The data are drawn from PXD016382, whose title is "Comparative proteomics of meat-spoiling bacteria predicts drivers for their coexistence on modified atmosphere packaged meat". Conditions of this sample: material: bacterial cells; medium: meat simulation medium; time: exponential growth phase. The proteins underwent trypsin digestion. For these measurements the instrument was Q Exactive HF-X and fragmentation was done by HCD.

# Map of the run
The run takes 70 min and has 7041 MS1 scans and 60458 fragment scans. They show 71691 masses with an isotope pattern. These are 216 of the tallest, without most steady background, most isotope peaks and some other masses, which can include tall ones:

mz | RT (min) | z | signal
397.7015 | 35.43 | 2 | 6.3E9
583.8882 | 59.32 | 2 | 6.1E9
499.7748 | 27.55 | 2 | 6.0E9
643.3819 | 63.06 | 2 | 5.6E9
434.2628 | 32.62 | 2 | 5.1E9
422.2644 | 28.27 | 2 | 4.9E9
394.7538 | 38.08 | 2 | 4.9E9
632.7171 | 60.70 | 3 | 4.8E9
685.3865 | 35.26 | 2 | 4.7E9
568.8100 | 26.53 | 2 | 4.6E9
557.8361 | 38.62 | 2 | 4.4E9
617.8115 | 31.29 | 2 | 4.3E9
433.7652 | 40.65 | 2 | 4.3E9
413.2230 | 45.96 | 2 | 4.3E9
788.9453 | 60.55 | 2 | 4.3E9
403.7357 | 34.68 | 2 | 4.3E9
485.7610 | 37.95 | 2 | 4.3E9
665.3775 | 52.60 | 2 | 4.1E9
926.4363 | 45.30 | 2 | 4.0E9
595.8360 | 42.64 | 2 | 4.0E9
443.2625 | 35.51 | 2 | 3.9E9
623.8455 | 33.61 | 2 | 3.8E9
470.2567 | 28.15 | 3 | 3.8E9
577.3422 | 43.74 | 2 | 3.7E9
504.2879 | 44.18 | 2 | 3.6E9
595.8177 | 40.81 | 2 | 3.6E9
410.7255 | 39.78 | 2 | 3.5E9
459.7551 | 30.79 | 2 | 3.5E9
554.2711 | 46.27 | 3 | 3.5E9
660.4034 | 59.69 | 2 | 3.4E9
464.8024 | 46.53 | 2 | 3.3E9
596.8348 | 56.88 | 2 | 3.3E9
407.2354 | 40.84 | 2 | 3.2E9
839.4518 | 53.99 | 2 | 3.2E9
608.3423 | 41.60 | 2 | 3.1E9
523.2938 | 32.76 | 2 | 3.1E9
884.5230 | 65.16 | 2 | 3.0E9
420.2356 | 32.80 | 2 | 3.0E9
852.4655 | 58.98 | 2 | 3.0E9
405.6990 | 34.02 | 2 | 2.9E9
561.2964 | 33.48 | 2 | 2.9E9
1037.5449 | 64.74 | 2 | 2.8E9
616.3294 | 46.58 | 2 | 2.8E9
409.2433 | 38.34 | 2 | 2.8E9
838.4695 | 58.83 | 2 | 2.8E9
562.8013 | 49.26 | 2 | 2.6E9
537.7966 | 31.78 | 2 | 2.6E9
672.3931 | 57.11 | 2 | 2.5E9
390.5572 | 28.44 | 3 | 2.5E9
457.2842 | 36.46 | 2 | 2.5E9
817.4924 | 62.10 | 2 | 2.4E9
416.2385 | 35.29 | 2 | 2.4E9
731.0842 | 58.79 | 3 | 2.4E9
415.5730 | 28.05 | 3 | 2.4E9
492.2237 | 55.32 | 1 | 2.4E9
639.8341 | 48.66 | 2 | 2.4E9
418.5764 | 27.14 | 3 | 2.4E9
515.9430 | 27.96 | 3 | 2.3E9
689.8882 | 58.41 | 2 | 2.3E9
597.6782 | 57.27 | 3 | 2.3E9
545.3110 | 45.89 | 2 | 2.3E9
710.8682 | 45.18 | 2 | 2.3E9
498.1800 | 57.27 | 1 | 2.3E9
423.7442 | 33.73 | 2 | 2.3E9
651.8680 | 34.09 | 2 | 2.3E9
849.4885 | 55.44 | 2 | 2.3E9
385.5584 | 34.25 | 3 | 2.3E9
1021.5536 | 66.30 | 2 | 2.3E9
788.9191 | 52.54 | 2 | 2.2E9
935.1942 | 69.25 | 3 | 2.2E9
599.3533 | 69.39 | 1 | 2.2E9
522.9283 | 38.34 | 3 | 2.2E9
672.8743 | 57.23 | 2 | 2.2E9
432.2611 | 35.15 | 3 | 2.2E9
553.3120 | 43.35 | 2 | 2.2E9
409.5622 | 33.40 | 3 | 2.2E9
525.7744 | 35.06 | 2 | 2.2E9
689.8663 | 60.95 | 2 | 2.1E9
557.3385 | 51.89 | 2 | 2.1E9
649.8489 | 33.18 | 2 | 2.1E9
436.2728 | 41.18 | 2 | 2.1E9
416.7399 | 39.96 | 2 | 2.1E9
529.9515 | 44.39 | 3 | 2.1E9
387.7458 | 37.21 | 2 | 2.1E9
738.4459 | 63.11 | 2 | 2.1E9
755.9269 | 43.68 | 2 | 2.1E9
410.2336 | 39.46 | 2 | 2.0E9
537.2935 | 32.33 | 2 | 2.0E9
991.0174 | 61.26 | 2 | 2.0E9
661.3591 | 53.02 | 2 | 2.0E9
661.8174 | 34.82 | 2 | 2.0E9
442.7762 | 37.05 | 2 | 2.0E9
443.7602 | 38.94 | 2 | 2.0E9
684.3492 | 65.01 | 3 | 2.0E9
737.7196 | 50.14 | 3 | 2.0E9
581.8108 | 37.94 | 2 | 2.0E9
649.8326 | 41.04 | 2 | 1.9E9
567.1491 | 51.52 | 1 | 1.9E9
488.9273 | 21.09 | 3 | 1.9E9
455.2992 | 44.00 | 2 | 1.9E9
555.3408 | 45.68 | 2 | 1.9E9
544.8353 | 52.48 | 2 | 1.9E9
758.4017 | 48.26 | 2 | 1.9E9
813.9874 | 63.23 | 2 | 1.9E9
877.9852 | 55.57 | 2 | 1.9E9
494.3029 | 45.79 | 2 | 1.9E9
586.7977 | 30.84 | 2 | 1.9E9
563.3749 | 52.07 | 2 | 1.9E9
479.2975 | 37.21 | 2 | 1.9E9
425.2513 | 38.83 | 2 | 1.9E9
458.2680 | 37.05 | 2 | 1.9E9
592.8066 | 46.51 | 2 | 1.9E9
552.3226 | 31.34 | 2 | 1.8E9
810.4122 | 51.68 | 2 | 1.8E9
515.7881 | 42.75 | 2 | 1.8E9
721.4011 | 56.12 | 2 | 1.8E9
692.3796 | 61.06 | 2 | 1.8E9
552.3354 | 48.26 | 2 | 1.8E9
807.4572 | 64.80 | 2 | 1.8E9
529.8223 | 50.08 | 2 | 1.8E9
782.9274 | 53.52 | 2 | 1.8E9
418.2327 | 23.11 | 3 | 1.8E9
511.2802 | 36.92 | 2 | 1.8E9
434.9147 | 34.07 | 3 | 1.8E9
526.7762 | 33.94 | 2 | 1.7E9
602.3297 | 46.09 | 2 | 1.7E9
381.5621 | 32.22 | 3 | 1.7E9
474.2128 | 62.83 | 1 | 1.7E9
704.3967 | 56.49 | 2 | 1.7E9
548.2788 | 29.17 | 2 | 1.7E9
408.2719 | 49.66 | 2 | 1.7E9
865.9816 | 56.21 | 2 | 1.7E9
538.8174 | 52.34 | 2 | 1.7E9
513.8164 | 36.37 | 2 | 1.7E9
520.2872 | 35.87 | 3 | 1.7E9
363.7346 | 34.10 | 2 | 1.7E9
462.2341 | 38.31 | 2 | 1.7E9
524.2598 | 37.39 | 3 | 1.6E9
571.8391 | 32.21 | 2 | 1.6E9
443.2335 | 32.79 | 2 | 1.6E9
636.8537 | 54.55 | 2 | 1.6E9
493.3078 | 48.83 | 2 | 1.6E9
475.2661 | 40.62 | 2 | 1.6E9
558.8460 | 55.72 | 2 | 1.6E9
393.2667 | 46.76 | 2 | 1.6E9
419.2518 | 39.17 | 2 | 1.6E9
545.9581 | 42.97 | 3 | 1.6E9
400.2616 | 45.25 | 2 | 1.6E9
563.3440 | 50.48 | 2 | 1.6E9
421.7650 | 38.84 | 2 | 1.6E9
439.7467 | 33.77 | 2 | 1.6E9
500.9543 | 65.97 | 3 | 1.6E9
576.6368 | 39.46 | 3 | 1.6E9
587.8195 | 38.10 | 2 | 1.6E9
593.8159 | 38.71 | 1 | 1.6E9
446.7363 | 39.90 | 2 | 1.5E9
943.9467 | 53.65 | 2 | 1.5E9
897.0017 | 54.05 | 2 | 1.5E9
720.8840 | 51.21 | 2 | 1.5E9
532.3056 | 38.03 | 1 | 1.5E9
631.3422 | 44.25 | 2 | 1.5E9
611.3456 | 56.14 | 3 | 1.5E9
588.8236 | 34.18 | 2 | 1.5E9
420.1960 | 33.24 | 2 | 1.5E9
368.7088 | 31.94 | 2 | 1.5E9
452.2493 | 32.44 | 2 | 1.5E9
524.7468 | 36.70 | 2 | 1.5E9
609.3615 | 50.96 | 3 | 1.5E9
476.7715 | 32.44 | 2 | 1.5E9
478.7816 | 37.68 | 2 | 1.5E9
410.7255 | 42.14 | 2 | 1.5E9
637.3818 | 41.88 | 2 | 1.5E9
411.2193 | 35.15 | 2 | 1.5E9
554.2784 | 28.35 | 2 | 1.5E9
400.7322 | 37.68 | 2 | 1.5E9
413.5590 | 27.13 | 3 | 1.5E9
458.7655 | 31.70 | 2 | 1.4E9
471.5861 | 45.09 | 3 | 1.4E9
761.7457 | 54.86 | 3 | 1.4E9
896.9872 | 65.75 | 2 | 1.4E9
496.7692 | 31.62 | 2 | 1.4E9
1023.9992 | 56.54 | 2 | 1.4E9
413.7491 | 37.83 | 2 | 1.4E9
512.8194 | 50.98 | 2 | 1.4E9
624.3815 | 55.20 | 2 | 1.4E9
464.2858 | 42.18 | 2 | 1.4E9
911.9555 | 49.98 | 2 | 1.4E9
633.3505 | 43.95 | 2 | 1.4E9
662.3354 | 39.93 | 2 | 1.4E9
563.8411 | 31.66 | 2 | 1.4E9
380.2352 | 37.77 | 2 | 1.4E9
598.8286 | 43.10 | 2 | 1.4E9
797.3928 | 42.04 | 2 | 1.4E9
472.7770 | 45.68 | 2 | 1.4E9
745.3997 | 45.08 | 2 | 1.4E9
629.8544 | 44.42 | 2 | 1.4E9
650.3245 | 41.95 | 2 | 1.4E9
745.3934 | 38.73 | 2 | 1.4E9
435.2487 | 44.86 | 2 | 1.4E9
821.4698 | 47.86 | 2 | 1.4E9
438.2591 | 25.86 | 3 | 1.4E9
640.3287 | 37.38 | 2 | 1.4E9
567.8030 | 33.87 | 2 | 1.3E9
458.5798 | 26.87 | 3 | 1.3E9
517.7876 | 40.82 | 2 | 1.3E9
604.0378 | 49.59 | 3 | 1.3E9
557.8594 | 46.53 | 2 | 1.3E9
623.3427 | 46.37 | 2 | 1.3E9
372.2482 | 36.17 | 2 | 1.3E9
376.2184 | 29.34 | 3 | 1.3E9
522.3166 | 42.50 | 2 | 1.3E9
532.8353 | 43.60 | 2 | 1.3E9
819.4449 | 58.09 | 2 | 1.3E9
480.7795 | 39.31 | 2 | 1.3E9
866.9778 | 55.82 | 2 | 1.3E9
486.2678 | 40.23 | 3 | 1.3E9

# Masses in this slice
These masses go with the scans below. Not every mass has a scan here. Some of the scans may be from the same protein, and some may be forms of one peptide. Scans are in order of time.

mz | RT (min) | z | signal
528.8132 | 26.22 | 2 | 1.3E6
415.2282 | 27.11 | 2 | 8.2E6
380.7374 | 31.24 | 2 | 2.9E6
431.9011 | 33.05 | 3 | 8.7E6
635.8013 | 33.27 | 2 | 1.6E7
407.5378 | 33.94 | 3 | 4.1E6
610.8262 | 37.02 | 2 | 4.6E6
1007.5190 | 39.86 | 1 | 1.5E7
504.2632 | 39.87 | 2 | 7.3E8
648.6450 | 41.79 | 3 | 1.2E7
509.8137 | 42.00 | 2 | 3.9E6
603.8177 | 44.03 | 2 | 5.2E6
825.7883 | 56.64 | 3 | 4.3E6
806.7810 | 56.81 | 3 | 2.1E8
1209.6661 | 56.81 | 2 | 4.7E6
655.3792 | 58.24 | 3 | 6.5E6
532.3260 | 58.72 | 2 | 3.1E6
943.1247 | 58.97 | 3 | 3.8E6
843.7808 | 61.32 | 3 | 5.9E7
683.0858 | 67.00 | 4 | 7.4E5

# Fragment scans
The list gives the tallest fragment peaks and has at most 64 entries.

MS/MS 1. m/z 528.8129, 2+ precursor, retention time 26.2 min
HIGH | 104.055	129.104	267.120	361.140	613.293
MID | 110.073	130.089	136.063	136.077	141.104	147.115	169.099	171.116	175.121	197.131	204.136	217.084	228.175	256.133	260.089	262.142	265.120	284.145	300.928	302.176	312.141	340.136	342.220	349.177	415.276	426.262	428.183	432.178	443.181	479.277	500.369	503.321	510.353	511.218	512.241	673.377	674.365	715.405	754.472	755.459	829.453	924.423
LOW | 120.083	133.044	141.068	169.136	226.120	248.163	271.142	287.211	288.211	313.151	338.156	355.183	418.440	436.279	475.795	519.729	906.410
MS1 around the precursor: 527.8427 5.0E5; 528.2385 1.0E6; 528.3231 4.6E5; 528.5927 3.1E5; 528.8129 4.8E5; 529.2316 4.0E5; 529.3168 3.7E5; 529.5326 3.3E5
Leading candidate: VKNPDVTVGK (near certain)
Interpreted peaks: y1-H2O at 129.104, y1-NH3 at 130.089, y1 at 147.115, y2 at 204.136, b2 at 228.175, b3 at 342.220, y9++ at 479.277, y5 at 503.321, y7 at 715.405, y8 at 829.453

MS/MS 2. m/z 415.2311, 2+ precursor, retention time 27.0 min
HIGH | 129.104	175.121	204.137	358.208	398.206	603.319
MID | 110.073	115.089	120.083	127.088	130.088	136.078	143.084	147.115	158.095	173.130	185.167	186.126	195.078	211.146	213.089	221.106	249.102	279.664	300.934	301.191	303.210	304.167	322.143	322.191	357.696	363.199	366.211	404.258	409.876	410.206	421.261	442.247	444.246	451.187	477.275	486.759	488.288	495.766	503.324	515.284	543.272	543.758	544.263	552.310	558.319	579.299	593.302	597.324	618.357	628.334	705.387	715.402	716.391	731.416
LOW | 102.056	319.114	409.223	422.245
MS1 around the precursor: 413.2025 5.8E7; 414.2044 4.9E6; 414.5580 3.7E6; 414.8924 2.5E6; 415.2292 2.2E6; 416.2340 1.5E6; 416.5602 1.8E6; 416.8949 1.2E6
Relative to scan 1, the neutral mass is about 227.16 Da lighter. Shared peaks include scan 1's y1, y2, y5 and y7.
Leading candidate: NPDVTVGK (very likely)
Interpreted peaks: y1-H2O at 129.104, y1-NH3 at 130.088, y1 at 147.115, y2-H2O at 186.126, b2-NH3 at 195.078, y2 at 204.137, y3 at 303.210, y7++ at 358.208, y4 at 404.258, y5 at 503.324, y6 at 618.357, y7 at 715.402

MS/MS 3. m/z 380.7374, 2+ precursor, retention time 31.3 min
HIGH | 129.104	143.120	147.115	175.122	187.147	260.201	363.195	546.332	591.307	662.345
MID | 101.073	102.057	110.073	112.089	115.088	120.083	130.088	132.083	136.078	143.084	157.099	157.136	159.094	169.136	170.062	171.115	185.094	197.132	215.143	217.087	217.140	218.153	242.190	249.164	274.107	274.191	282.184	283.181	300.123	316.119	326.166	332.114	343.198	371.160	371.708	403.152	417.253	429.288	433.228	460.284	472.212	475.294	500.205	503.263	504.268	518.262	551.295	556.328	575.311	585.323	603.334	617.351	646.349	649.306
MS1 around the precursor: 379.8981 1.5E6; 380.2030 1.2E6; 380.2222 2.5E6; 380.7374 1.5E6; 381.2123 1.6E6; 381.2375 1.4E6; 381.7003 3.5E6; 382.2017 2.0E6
Leading candidate: TLAGSIAK (very likely)
Interpreted peaks: y1-H2O at 129.104, y1-NH3 at 130.088, y1 at 147.115, a2 at 187.147, b2-H2O at 197.132, b2 at 215.143, y2 at 218.153, b4 at 343.198, y5 at 475.294, y6 at 546.332

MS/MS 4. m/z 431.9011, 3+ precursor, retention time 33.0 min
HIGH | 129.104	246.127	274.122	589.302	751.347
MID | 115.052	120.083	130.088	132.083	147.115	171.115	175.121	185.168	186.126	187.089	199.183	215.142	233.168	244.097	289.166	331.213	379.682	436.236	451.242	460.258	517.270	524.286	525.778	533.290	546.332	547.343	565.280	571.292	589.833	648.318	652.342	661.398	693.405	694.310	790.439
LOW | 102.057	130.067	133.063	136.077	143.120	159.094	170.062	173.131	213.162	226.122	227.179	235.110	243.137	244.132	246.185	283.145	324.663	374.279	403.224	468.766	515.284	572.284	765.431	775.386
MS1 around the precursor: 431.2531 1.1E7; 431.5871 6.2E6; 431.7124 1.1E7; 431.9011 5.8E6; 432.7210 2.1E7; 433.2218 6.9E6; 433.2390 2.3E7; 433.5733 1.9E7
Leading candidate: LFDQESAKVEK (very likely)
Interpreted peaks: Imm-F at 120.083, y2-NH3++ at 130.067, y1-NH3 at 130.088, y1 at 147.115, a2 at 233.168, y8-NH3++ at 451.242, y9++ at 517.270, b10-H2O++ at 565.280, y6 at 661.398, y7 at 790.439

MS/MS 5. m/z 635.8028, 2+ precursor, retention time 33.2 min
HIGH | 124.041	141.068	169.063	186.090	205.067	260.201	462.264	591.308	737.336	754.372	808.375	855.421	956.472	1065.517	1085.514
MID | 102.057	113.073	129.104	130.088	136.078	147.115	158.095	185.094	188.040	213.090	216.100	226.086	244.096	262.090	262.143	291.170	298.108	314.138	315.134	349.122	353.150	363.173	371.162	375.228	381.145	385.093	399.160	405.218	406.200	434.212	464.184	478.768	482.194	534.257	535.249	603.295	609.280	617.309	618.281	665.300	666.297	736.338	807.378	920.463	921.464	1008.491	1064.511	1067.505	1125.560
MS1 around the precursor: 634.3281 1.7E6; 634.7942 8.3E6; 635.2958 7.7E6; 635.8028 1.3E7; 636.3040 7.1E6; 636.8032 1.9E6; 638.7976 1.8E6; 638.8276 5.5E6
Leading candidate: ANETTYESDLK (near certain)
Interpreted peaks: Imm-E at 102.057, y1-H2O at 129.104, y1-NH3 at 130.088, Imm-Y at 136.078, y1 at 147.115, a2 at 158.095, b2-NH3 at 169.063, b2 at 186.090, NE-CO internal at 216.100, NE-H2O internal at 226.086, NE internal at 244.096, y2 at 260.201, b3-NH3 at 298.108, b3 at 315.134, y3 at 375.228, b4-NH3 at 399.160, y4 at 462.264, y9-H2O++ at 534.257, y5 at 591.308, y6 at 754.372, y7 at 855.421, y8 at 956.472, y9-H2O at 1067.505, y9 at 1085.514
Likely interfering peptide: GM[+15.9949]GSLAAMENGSK, 2+, precursor 634.79. Ions: b2 at 205.067, b3 at 262.090, y3 at 291.170, b4 at 349.122, y4 at 405.218, y6 at 665.300, y7 at 736.338, y8 at 807.378, y9 at 920.463

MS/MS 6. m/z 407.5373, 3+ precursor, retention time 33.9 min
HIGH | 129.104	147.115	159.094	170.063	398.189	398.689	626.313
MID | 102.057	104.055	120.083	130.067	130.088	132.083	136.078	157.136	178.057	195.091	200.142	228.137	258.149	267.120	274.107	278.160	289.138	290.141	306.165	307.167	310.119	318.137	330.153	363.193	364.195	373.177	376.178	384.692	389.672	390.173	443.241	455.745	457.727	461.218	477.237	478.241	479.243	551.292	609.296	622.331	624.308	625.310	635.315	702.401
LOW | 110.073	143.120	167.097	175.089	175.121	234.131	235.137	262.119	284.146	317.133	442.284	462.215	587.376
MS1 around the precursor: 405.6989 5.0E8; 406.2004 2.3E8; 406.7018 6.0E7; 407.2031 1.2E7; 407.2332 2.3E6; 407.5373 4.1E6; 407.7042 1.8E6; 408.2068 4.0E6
Leading candidate: GHDFKDEIMK at M+1 (likely)
Interpreted peaks: Imm-E at 102.057, Imm-M at 104.055, Imm-H at 110.073, Imm-F at 120.083, y1-H2O at 129.104, y1-NH3 at 130.088, y1 at 147.115, a2 at 167.097, b2 at 195.091, y2 at 278.160, b3 at 310.119, y7++ at 455.745, y5 at 635.315

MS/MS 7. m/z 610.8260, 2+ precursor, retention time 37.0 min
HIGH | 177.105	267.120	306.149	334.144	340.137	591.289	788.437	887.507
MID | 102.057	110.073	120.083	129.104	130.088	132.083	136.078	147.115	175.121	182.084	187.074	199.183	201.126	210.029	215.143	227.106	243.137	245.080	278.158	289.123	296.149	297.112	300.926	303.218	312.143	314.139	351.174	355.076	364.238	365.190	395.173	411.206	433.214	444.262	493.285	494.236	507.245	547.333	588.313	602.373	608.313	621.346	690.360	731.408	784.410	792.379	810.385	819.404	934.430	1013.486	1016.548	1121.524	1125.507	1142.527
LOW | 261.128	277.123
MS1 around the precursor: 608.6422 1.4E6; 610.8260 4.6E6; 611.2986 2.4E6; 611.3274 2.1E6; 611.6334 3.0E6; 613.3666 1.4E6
Leading candidate: [+57.0215]-FEVGEGIEKR (very likely)
Interpreted peaks: Imm-E at 102.057, Imm-F at 120.083, y1 at 175.121, a1 at 177.105, y2 at 303.218, a2 at 306.149, b2 at 334.144, b3 at 433.214, y8++ at 444.262, y5 at 602.373, y6 at 731.408, y7 at 788.437, y8 at 887.507, y9 at 1016.548

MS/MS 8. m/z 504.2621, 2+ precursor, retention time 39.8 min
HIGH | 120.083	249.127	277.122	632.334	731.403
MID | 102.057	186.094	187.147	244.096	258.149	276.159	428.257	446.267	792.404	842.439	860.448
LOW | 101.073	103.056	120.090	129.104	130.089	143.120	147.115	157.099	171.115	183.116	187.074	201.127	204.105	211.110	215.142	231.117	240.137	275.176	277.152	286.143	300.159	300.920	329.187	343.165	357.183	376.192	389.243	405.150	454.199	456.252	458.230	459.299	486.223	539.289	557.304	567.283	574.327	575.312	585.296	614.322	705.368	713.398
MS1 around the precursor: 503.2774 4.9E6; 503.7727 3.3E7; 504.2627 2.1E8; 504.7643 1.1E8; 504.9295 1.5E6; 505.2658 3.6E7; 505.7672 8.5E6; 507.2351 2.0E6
Leading candidate: FEVGEGIEK (near certain)
Interpreted peaks: Imm-E at 102.057, Imm-F at 120.083, y1-H2O at 129.104, y1-NH3 at 130.089, GI-CO internal at 143.120, y1 at 147.115, VG internal at 157.099, GI internal at 171.115, GE internal at 187.074, GEG internal at 244.096, a2 at 249.127, y2-H2O at 258.149, y2 at 276.159, b2 at 277.122, EVG internal at 286.143, EGI internal at 300.159, VGEG internal at 343.165, GEGI internal at 357.183, b3 at 376.192, y3 at 389.243, y4-H2O at 428.257, y4 at 446.267, y5-H2O at 557.304, y5 at 575.312, y6-H2O at 614.322, y6 at 632.334, y7-H2O at 713.398, y7 at 731.403, y8-H2O at 842.439, y8 at 860.448

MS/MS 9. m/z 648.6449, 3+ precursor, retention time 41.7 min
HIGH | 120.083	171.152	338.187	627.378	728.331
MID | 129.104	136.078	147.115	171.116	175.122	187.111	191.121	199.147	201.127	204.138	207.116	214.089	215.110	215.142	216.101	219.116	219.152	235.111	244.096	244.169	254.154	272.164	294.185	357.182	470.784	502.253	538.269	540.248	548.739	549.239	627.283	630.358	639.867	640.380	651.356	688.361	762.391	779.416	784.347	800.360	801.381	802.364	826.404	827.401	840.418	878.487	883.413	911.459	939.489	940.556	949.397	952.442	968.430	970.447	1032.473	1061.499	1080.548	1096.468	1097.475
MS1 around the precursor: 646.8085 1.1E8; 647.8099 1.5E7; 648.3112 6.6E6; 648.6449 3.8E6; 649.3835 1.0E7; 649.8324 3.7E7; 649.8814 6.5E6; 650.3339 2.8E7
Leading candidate: FENHGQAVSFVTSSDYR (near certain)
Interpreted peaks: Imm-F at 120.083, Imm-Y at 136.078, y1 at 175.122, y2 at 338.187, y4 at 540.248, y5 at 627.283, y6 at 728.331, b7 at 784.347, y7 at 827.401, b8 at 883.413, b9-H2O at 952.442, b9 at 970.447, y9 at 1061.499

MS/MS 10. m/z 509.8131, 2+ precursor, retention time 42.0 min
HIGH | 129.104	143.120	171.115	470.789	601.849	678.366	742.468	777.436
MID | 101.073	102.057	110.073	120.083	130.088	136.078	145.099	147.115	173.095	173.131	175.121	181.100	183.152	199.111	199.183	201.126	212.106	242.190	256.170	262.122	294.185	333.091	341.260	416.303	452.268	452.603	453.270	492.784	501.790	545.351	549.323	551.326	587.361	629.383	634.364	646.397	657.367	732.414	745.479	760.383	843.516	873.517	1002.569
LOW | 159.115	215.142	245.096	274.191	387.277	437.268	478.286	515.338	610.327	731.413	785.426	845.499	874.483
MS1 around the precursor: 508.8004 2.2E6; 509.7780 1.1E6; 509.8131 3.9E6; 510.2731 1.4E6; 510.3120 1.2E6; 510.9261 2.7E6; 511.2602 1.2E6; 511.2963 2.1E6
Leading candidate: IKVEAVFGR (near certain)
Interpreted peaks: Imm-E at 102.057, Imm-F at 120.083, y1 at 175.121, b2 at 242.190, b3 at 341.260, y8++ at 453.270, y4 at 478.286, y5 at 549.323, y6 at 678.366, y7 at 777.436

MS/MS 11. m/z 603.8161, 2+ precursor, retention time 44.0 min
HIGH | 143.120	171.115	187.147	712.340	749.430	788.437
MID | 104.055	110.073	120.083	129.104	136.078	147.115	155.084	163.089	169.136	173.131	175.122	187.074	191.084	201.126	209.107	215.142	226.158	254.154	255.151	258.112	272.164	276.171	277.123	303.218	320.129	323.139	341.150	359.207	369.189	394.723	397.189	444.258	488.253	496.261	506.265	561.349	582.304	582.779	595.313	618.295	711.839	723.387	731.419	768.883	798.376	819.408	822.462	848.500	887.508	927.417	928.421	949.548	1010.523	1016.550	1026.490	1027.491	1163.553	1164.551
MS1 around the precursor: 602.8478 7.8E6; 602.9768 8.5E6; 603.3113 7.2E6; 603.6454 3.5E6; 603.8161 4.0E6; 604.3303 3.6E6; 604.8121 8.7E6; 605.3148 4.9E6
Relative to scan 7, the neutral mass is about 14.02 Da lighter. Recurring here: scan 7's y1, y2, y6, y7, y8, y8++ and y9. Moved by the same mass: that scan's b2 to 320.129.
Leading candidate: [+43.0058]-FEVGEGIEKR (very likely)
Interpreted peaks: Imm-F at 120.083, a1 at 163.089, y1 at 175.122, b1 at 191.084, y2 at 303.218, b2 at 320.129, y7++ at 394.723, y8++ at 444.258, y6 at 731.419, y7 at 788.437, y8 at 887.508, y9 at 1016.550

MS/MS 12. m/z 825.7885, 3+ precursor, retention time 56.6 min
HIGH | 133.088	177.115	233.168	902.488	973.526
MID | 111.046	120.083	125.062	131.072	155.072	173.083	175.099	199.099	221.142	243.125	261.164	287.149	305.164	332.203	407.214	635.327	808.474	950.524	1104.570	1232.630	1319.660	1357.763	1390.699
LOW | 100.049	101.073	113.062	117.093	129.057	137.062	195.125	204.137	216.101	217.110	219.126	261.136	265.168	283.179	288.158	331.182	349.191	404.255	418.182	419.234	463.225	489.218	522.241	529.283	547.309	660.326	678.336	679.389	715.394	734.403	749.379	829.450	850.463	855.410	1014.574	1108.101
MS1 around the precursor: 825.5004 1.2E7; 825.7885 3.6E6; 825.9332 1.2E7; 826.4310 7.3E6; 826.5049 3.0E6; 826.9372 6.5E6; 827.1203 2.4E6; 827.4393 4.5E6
Leading candidate: FLSDISLVDQPFVK[+57.0215]NPDVTVGK (toss-up)
Interpreted peaks: Imm-Q at 101.073, Imm-F at 120.083, y2 at 204.137, a2 at 233.168, b2 at 261.164, y4 at 404.255, b4 at 463.225, y12++ at 679.389, y13-H2O++ at 734.403, y8 at 829.450, y15++ at 850.463, y17++ at 950.524, y9 at 1014.574, y20++ at 1108.101, y12 at 1357.763

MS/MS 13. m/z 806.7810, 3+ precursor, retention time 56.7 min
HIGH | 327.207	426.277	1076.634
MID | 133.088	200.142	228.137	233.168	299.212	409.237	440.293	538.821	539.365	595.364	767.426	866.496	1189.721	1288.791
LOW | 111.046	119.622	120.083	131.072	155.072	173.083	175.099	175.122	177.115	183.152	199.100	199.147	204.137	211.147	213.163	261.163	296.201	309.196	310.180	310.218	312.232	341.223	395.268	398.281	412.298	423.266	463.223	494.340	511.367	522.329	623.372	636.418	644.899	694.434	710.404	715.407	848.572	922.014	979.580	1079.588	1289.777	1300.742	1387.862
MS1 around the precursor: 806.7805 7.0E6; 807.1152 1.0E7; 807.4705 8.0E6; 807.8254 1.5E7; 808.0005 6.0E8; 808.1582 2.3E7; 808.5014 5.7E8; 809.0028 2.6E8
Leading candidate: FLSDISLVDQPFVKNPDVTVGK (very likely)
Interpreted peaks: Imm-F at 120.083, y2 at 204.137, a2 at 233.168, b2 at 261.163, b4 at 463.223, y7 at 715.407, y17++ at 922.014, y20++ at 1079.588, y12 at 1300.742

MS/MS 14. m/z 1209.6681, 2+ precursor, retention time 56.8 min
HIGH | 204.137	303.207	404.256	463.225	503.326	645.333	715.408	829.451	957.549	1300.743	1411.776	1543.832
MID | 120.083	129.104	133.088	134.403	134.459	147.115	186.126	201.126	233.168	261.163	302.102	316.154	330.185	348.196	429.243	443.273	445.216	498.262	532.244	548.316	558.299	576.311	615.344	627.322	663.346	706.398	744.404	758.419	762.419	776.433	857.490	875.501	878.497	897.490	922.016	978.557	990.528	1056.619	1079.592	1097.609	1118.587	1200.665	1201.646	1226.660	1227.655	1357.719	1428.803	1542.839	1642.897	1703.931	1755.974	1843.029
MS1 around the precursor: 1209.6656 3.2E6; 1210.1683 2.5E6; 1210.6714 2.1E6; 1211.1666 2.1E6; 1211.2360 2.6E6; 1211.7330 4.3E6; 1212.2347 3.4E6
Same neutral mass as scan 13, in a different charge state and at about the same time. The peaks in common include that scan's b2, b4, y2, y7, y12, y17++ and y20++.
Leading candidate: FLSDISLVDQPFVKNPDVTVGK (near certain)
Interpreted peaks: Imm-F at 120.083, y1-H2O at 129.104, y1 at 147.115, y2-H2O at 186.126, LS internal at 201.126, y2 at 204.137, a2 at 233.168, b2 at 261.163, y3 at 303.207, LSD internal at 316.154, b3-H2O at 330.185, b3 at 348.196, y4 at 404.256, LSDI internal at 429.243, b4-H2O at 445.216, b4 at 463.225, y5 at 503.326, a5 at 548.316, b5-H2O at 558.299, b5 at 576.311, b6-H2O at 645.333, b6 at 663.346, y13-NH3++ at 706.398, y7 at 715.408, b7-H2O at 758.419, b7 at 776.433, y8 at 829.451, b8-H2O at 857.490, b8 at 875.501, y16++ at 878.497, y17++ at 922.016, y9 at 957.549, y18++ at 978.557, b9 at 990.528, y10 at 1056.619, y20++ at 1079.592, b10 at 1118.587, p-H2O++ at 1200.665, y12 at 1300.743, y13-NH3 at 1411.776, y13 at 1428.803, y14 at 1543.832, y15 at 1642.897, b15 at 1703.931, y16 at 1755.974, y17 at 1843.029

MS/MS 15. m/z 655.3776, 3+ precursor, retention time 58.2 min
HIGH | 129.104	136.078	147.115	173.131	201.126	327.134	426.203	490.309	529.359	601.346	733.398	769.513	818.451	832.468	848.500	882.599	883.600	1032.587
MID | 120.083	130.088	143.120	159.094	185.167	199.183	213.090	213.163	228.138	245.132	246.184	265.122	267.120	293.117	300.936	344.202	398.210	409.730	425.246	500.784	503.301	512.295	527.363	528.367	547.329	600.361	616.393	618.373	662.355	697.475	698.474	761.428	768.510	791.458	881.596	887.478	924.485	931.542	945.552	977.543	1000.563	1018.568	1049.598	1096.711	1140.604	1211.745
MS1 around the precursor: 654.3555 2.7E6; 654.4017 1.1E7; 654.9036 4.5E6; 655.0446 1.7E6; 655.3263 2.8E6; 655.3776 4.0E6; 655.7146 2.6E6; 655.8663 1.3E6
Leading candidate: LNKFLSDISLVDQPFVK at M+1 (near certain)
Interpreted peaks: Imm-F at 120.083, y1-H2O at 129.104, y1-NH3 at 130.088, y1 at 147.115, b2 at 228.138, y2 at 246.184, PFV internal at 344.202, b7++ at 409.730, y4 at 490.309, b9-H2O++ at 500.784, b4 at 503.301, y5-NH3 at 601.346, b5 at 616.393, y5 at 618.373, y6 at 733.398, b7 at 818.451, y7 at 832.468, b8 at 931.542, y8 at 945.552, b9-H2O at 1000.563, b9 at 1018.568, y9 at 1032.587

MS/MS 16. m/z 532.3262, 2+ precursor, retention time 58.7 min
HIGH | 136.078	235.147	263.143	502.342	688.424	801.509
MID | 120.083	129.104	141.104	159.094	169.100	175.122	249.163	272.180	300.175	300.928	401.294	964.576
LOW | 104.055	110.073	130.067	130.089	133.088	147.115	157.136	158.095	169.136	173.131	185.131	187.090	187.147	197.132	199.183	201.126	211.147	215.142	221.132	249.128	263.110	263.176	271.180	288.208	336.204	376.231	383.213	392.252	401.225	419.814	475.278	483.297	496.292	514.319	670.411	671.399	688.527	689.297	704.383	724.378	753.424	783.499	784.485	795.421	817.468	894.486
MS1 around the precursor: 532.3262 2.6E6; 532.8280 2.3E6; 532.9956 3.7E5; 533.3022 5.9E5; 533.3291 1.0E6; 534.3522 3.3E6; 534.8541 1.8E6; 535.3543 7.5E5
Leading candidate: VYIWTIIR (near certain)
Interpreted peaks: Imm-Y at 136.078, y1-NH3 at 158.095, Imm-W at 159.094, y1 at 175.122, TI-CO internal at 187.147, TI-H2O internal at 197.132, TI internal at 215.142, a2 at 235.147, b2 at 263.143, y2-NH3 at 271.180, IW-CO internal at 272.180, y2 at 288.208, IW internal at 300.175, y5-NH3++ at 336.204, b3 at 376.231, IWT-H2O internal at 383.213, y6-H2O++ at 392.252, IWT internal at 401.225, y3 at 401.294, y4 at 502.342, y5-H2O at 670.411, y5-NH3 at 671.399, y5 at 688.424, y6-H2O at 783.499, y6-NH3 at 784.485, y6 at 801.509, y7 at 964.576

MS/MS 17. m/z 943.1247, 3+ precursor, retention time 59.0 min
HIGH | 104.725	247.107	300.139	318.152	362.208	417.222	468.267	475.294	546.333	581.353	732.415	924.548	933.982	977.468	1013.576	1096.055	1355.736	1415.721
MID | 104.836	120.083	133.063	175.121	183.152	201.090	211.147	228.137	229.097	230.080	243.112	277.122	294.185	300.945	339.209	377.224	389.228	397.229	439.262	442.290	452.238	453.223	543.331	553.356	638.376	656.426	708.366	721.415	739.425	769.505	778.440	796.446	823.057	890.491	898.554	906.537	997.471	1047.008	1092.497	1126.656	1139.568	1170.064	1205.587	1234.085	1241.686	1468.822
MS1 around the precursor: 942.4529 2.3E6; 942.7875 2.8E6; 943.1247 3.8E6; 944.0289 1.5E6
Leading candidate: FEVGEGIEKREENFAEEVMNQINN at M+2 (toss-up) / FEVGEGIEKREENFAEEVMN[+0.9840]QINN at M+1 (long shot)
A deamidated peptide is hard to tell from a heavier isotope of the unmodified one.
Interpreted peaks, taking the likeliest candidate: Imm-F at 120.083, y1 at 133.063, y2-H2O at 229.097, y2-NH3 at 230.080, y2 at 247.107, b2 at 277.122, b17++ at 997.471, b18++ at 1047.008

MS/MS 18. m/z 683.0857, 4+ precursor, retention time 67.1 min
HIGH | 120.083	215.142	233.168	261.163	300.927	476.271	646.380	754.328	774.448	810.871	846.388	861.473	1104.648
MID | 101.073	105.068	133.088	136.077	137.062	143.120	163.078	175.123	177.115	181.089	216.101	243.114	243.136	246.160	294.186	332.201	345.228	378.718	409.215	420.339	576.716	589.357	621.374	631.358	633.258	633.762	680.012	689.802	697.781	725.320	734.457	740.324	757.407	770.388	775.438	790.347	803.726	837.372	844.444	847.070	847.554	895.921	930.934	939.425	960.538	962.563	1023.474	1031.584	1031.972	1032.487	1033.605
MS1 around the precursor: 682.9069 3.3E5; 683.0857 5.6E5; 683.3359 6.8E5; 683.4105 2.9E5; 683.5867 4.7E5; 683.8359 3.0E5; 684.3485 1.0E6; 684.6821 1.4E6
Leading candidate: unknown

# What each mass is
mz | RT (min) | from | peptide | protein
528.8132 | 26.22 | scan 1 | VKNPDVTVGK | tsf
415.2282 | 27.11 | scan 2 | NPDVTVGK | tsf
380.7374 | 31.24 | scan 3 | TLAGSIAK | GTP-binding protein (A0A1D2LCW5)
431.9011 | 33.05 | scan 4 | LFDQESAKVEK | GTP-binding protein (A0A1D2LCW5)
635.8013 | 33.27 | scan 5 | ANETTYESDLK | deaD
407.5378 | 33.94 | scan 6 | GHDFKDEIMK at M+1 (uncertain) | deaD, if the peptide is right
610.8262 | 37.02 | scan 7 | [+57.0215]-FEVGEGIEKR | tsf
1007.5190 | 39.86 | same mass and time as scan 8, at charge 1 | FEVGEGIEK | tsf
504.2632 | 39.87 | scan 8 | FEVGEGIEK | tsf
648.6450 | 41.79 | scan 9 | FENHGQAVSFVTSSDYR | deaD
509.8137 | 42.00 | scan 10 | IKVEAVFGR | deaD
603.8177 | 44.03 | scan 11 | [+43.0058]-FEVGEGIEKR | tsf
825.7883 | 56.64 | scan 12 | FLSDISLVDQPFVK[+57.0215]NPDVTVGK (only a guess) | tsf, if the peptide is right
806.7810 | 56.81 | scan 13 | FLSDISLVDQPFVKNPDVTVGK | tsf
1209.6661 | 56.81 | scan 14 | FLSDISLVDQPFVKNPDVTVGK | tsf
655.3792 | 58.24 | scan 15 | LNKFLSDISLVDQPFVK at M+1 | tsf
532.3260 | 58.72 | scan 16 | VYIWTIIR | DUF2479 domain-containing protein (A0A1D2L706)
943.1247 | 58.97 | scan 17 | FEVGEGIEKREENFAEEVMNQINN at M+2 (only a guess) | tsf, if the peptide is right
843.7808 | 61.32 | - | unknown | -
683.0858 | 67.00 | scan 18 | unknown | -

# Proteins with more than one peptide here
- Scans 1, 2, 7, 8, 11, 13, 14 and 15: 6 peptides of Elongation factor Ts (tsf, A0A1D2K631). These scans cover residues 232-256 and 271-280 of its 294 residues. Scans 12 and 17 may belong here too.
- Scans 3 and 4: 2 peptides of GTP-binding protein (CNY62_11355, A0A1D2LCW5). These scans cover residues 12-22 and 270-277 of its 337 residues.
- Scans 5, 9 and 10: 3 peptides of RNA helicase (deaD, A0A1D2KMV1). These scans cover residues 101-109, 336-352 and 479-489 of its 495 residues. Scan 6 may belong here too.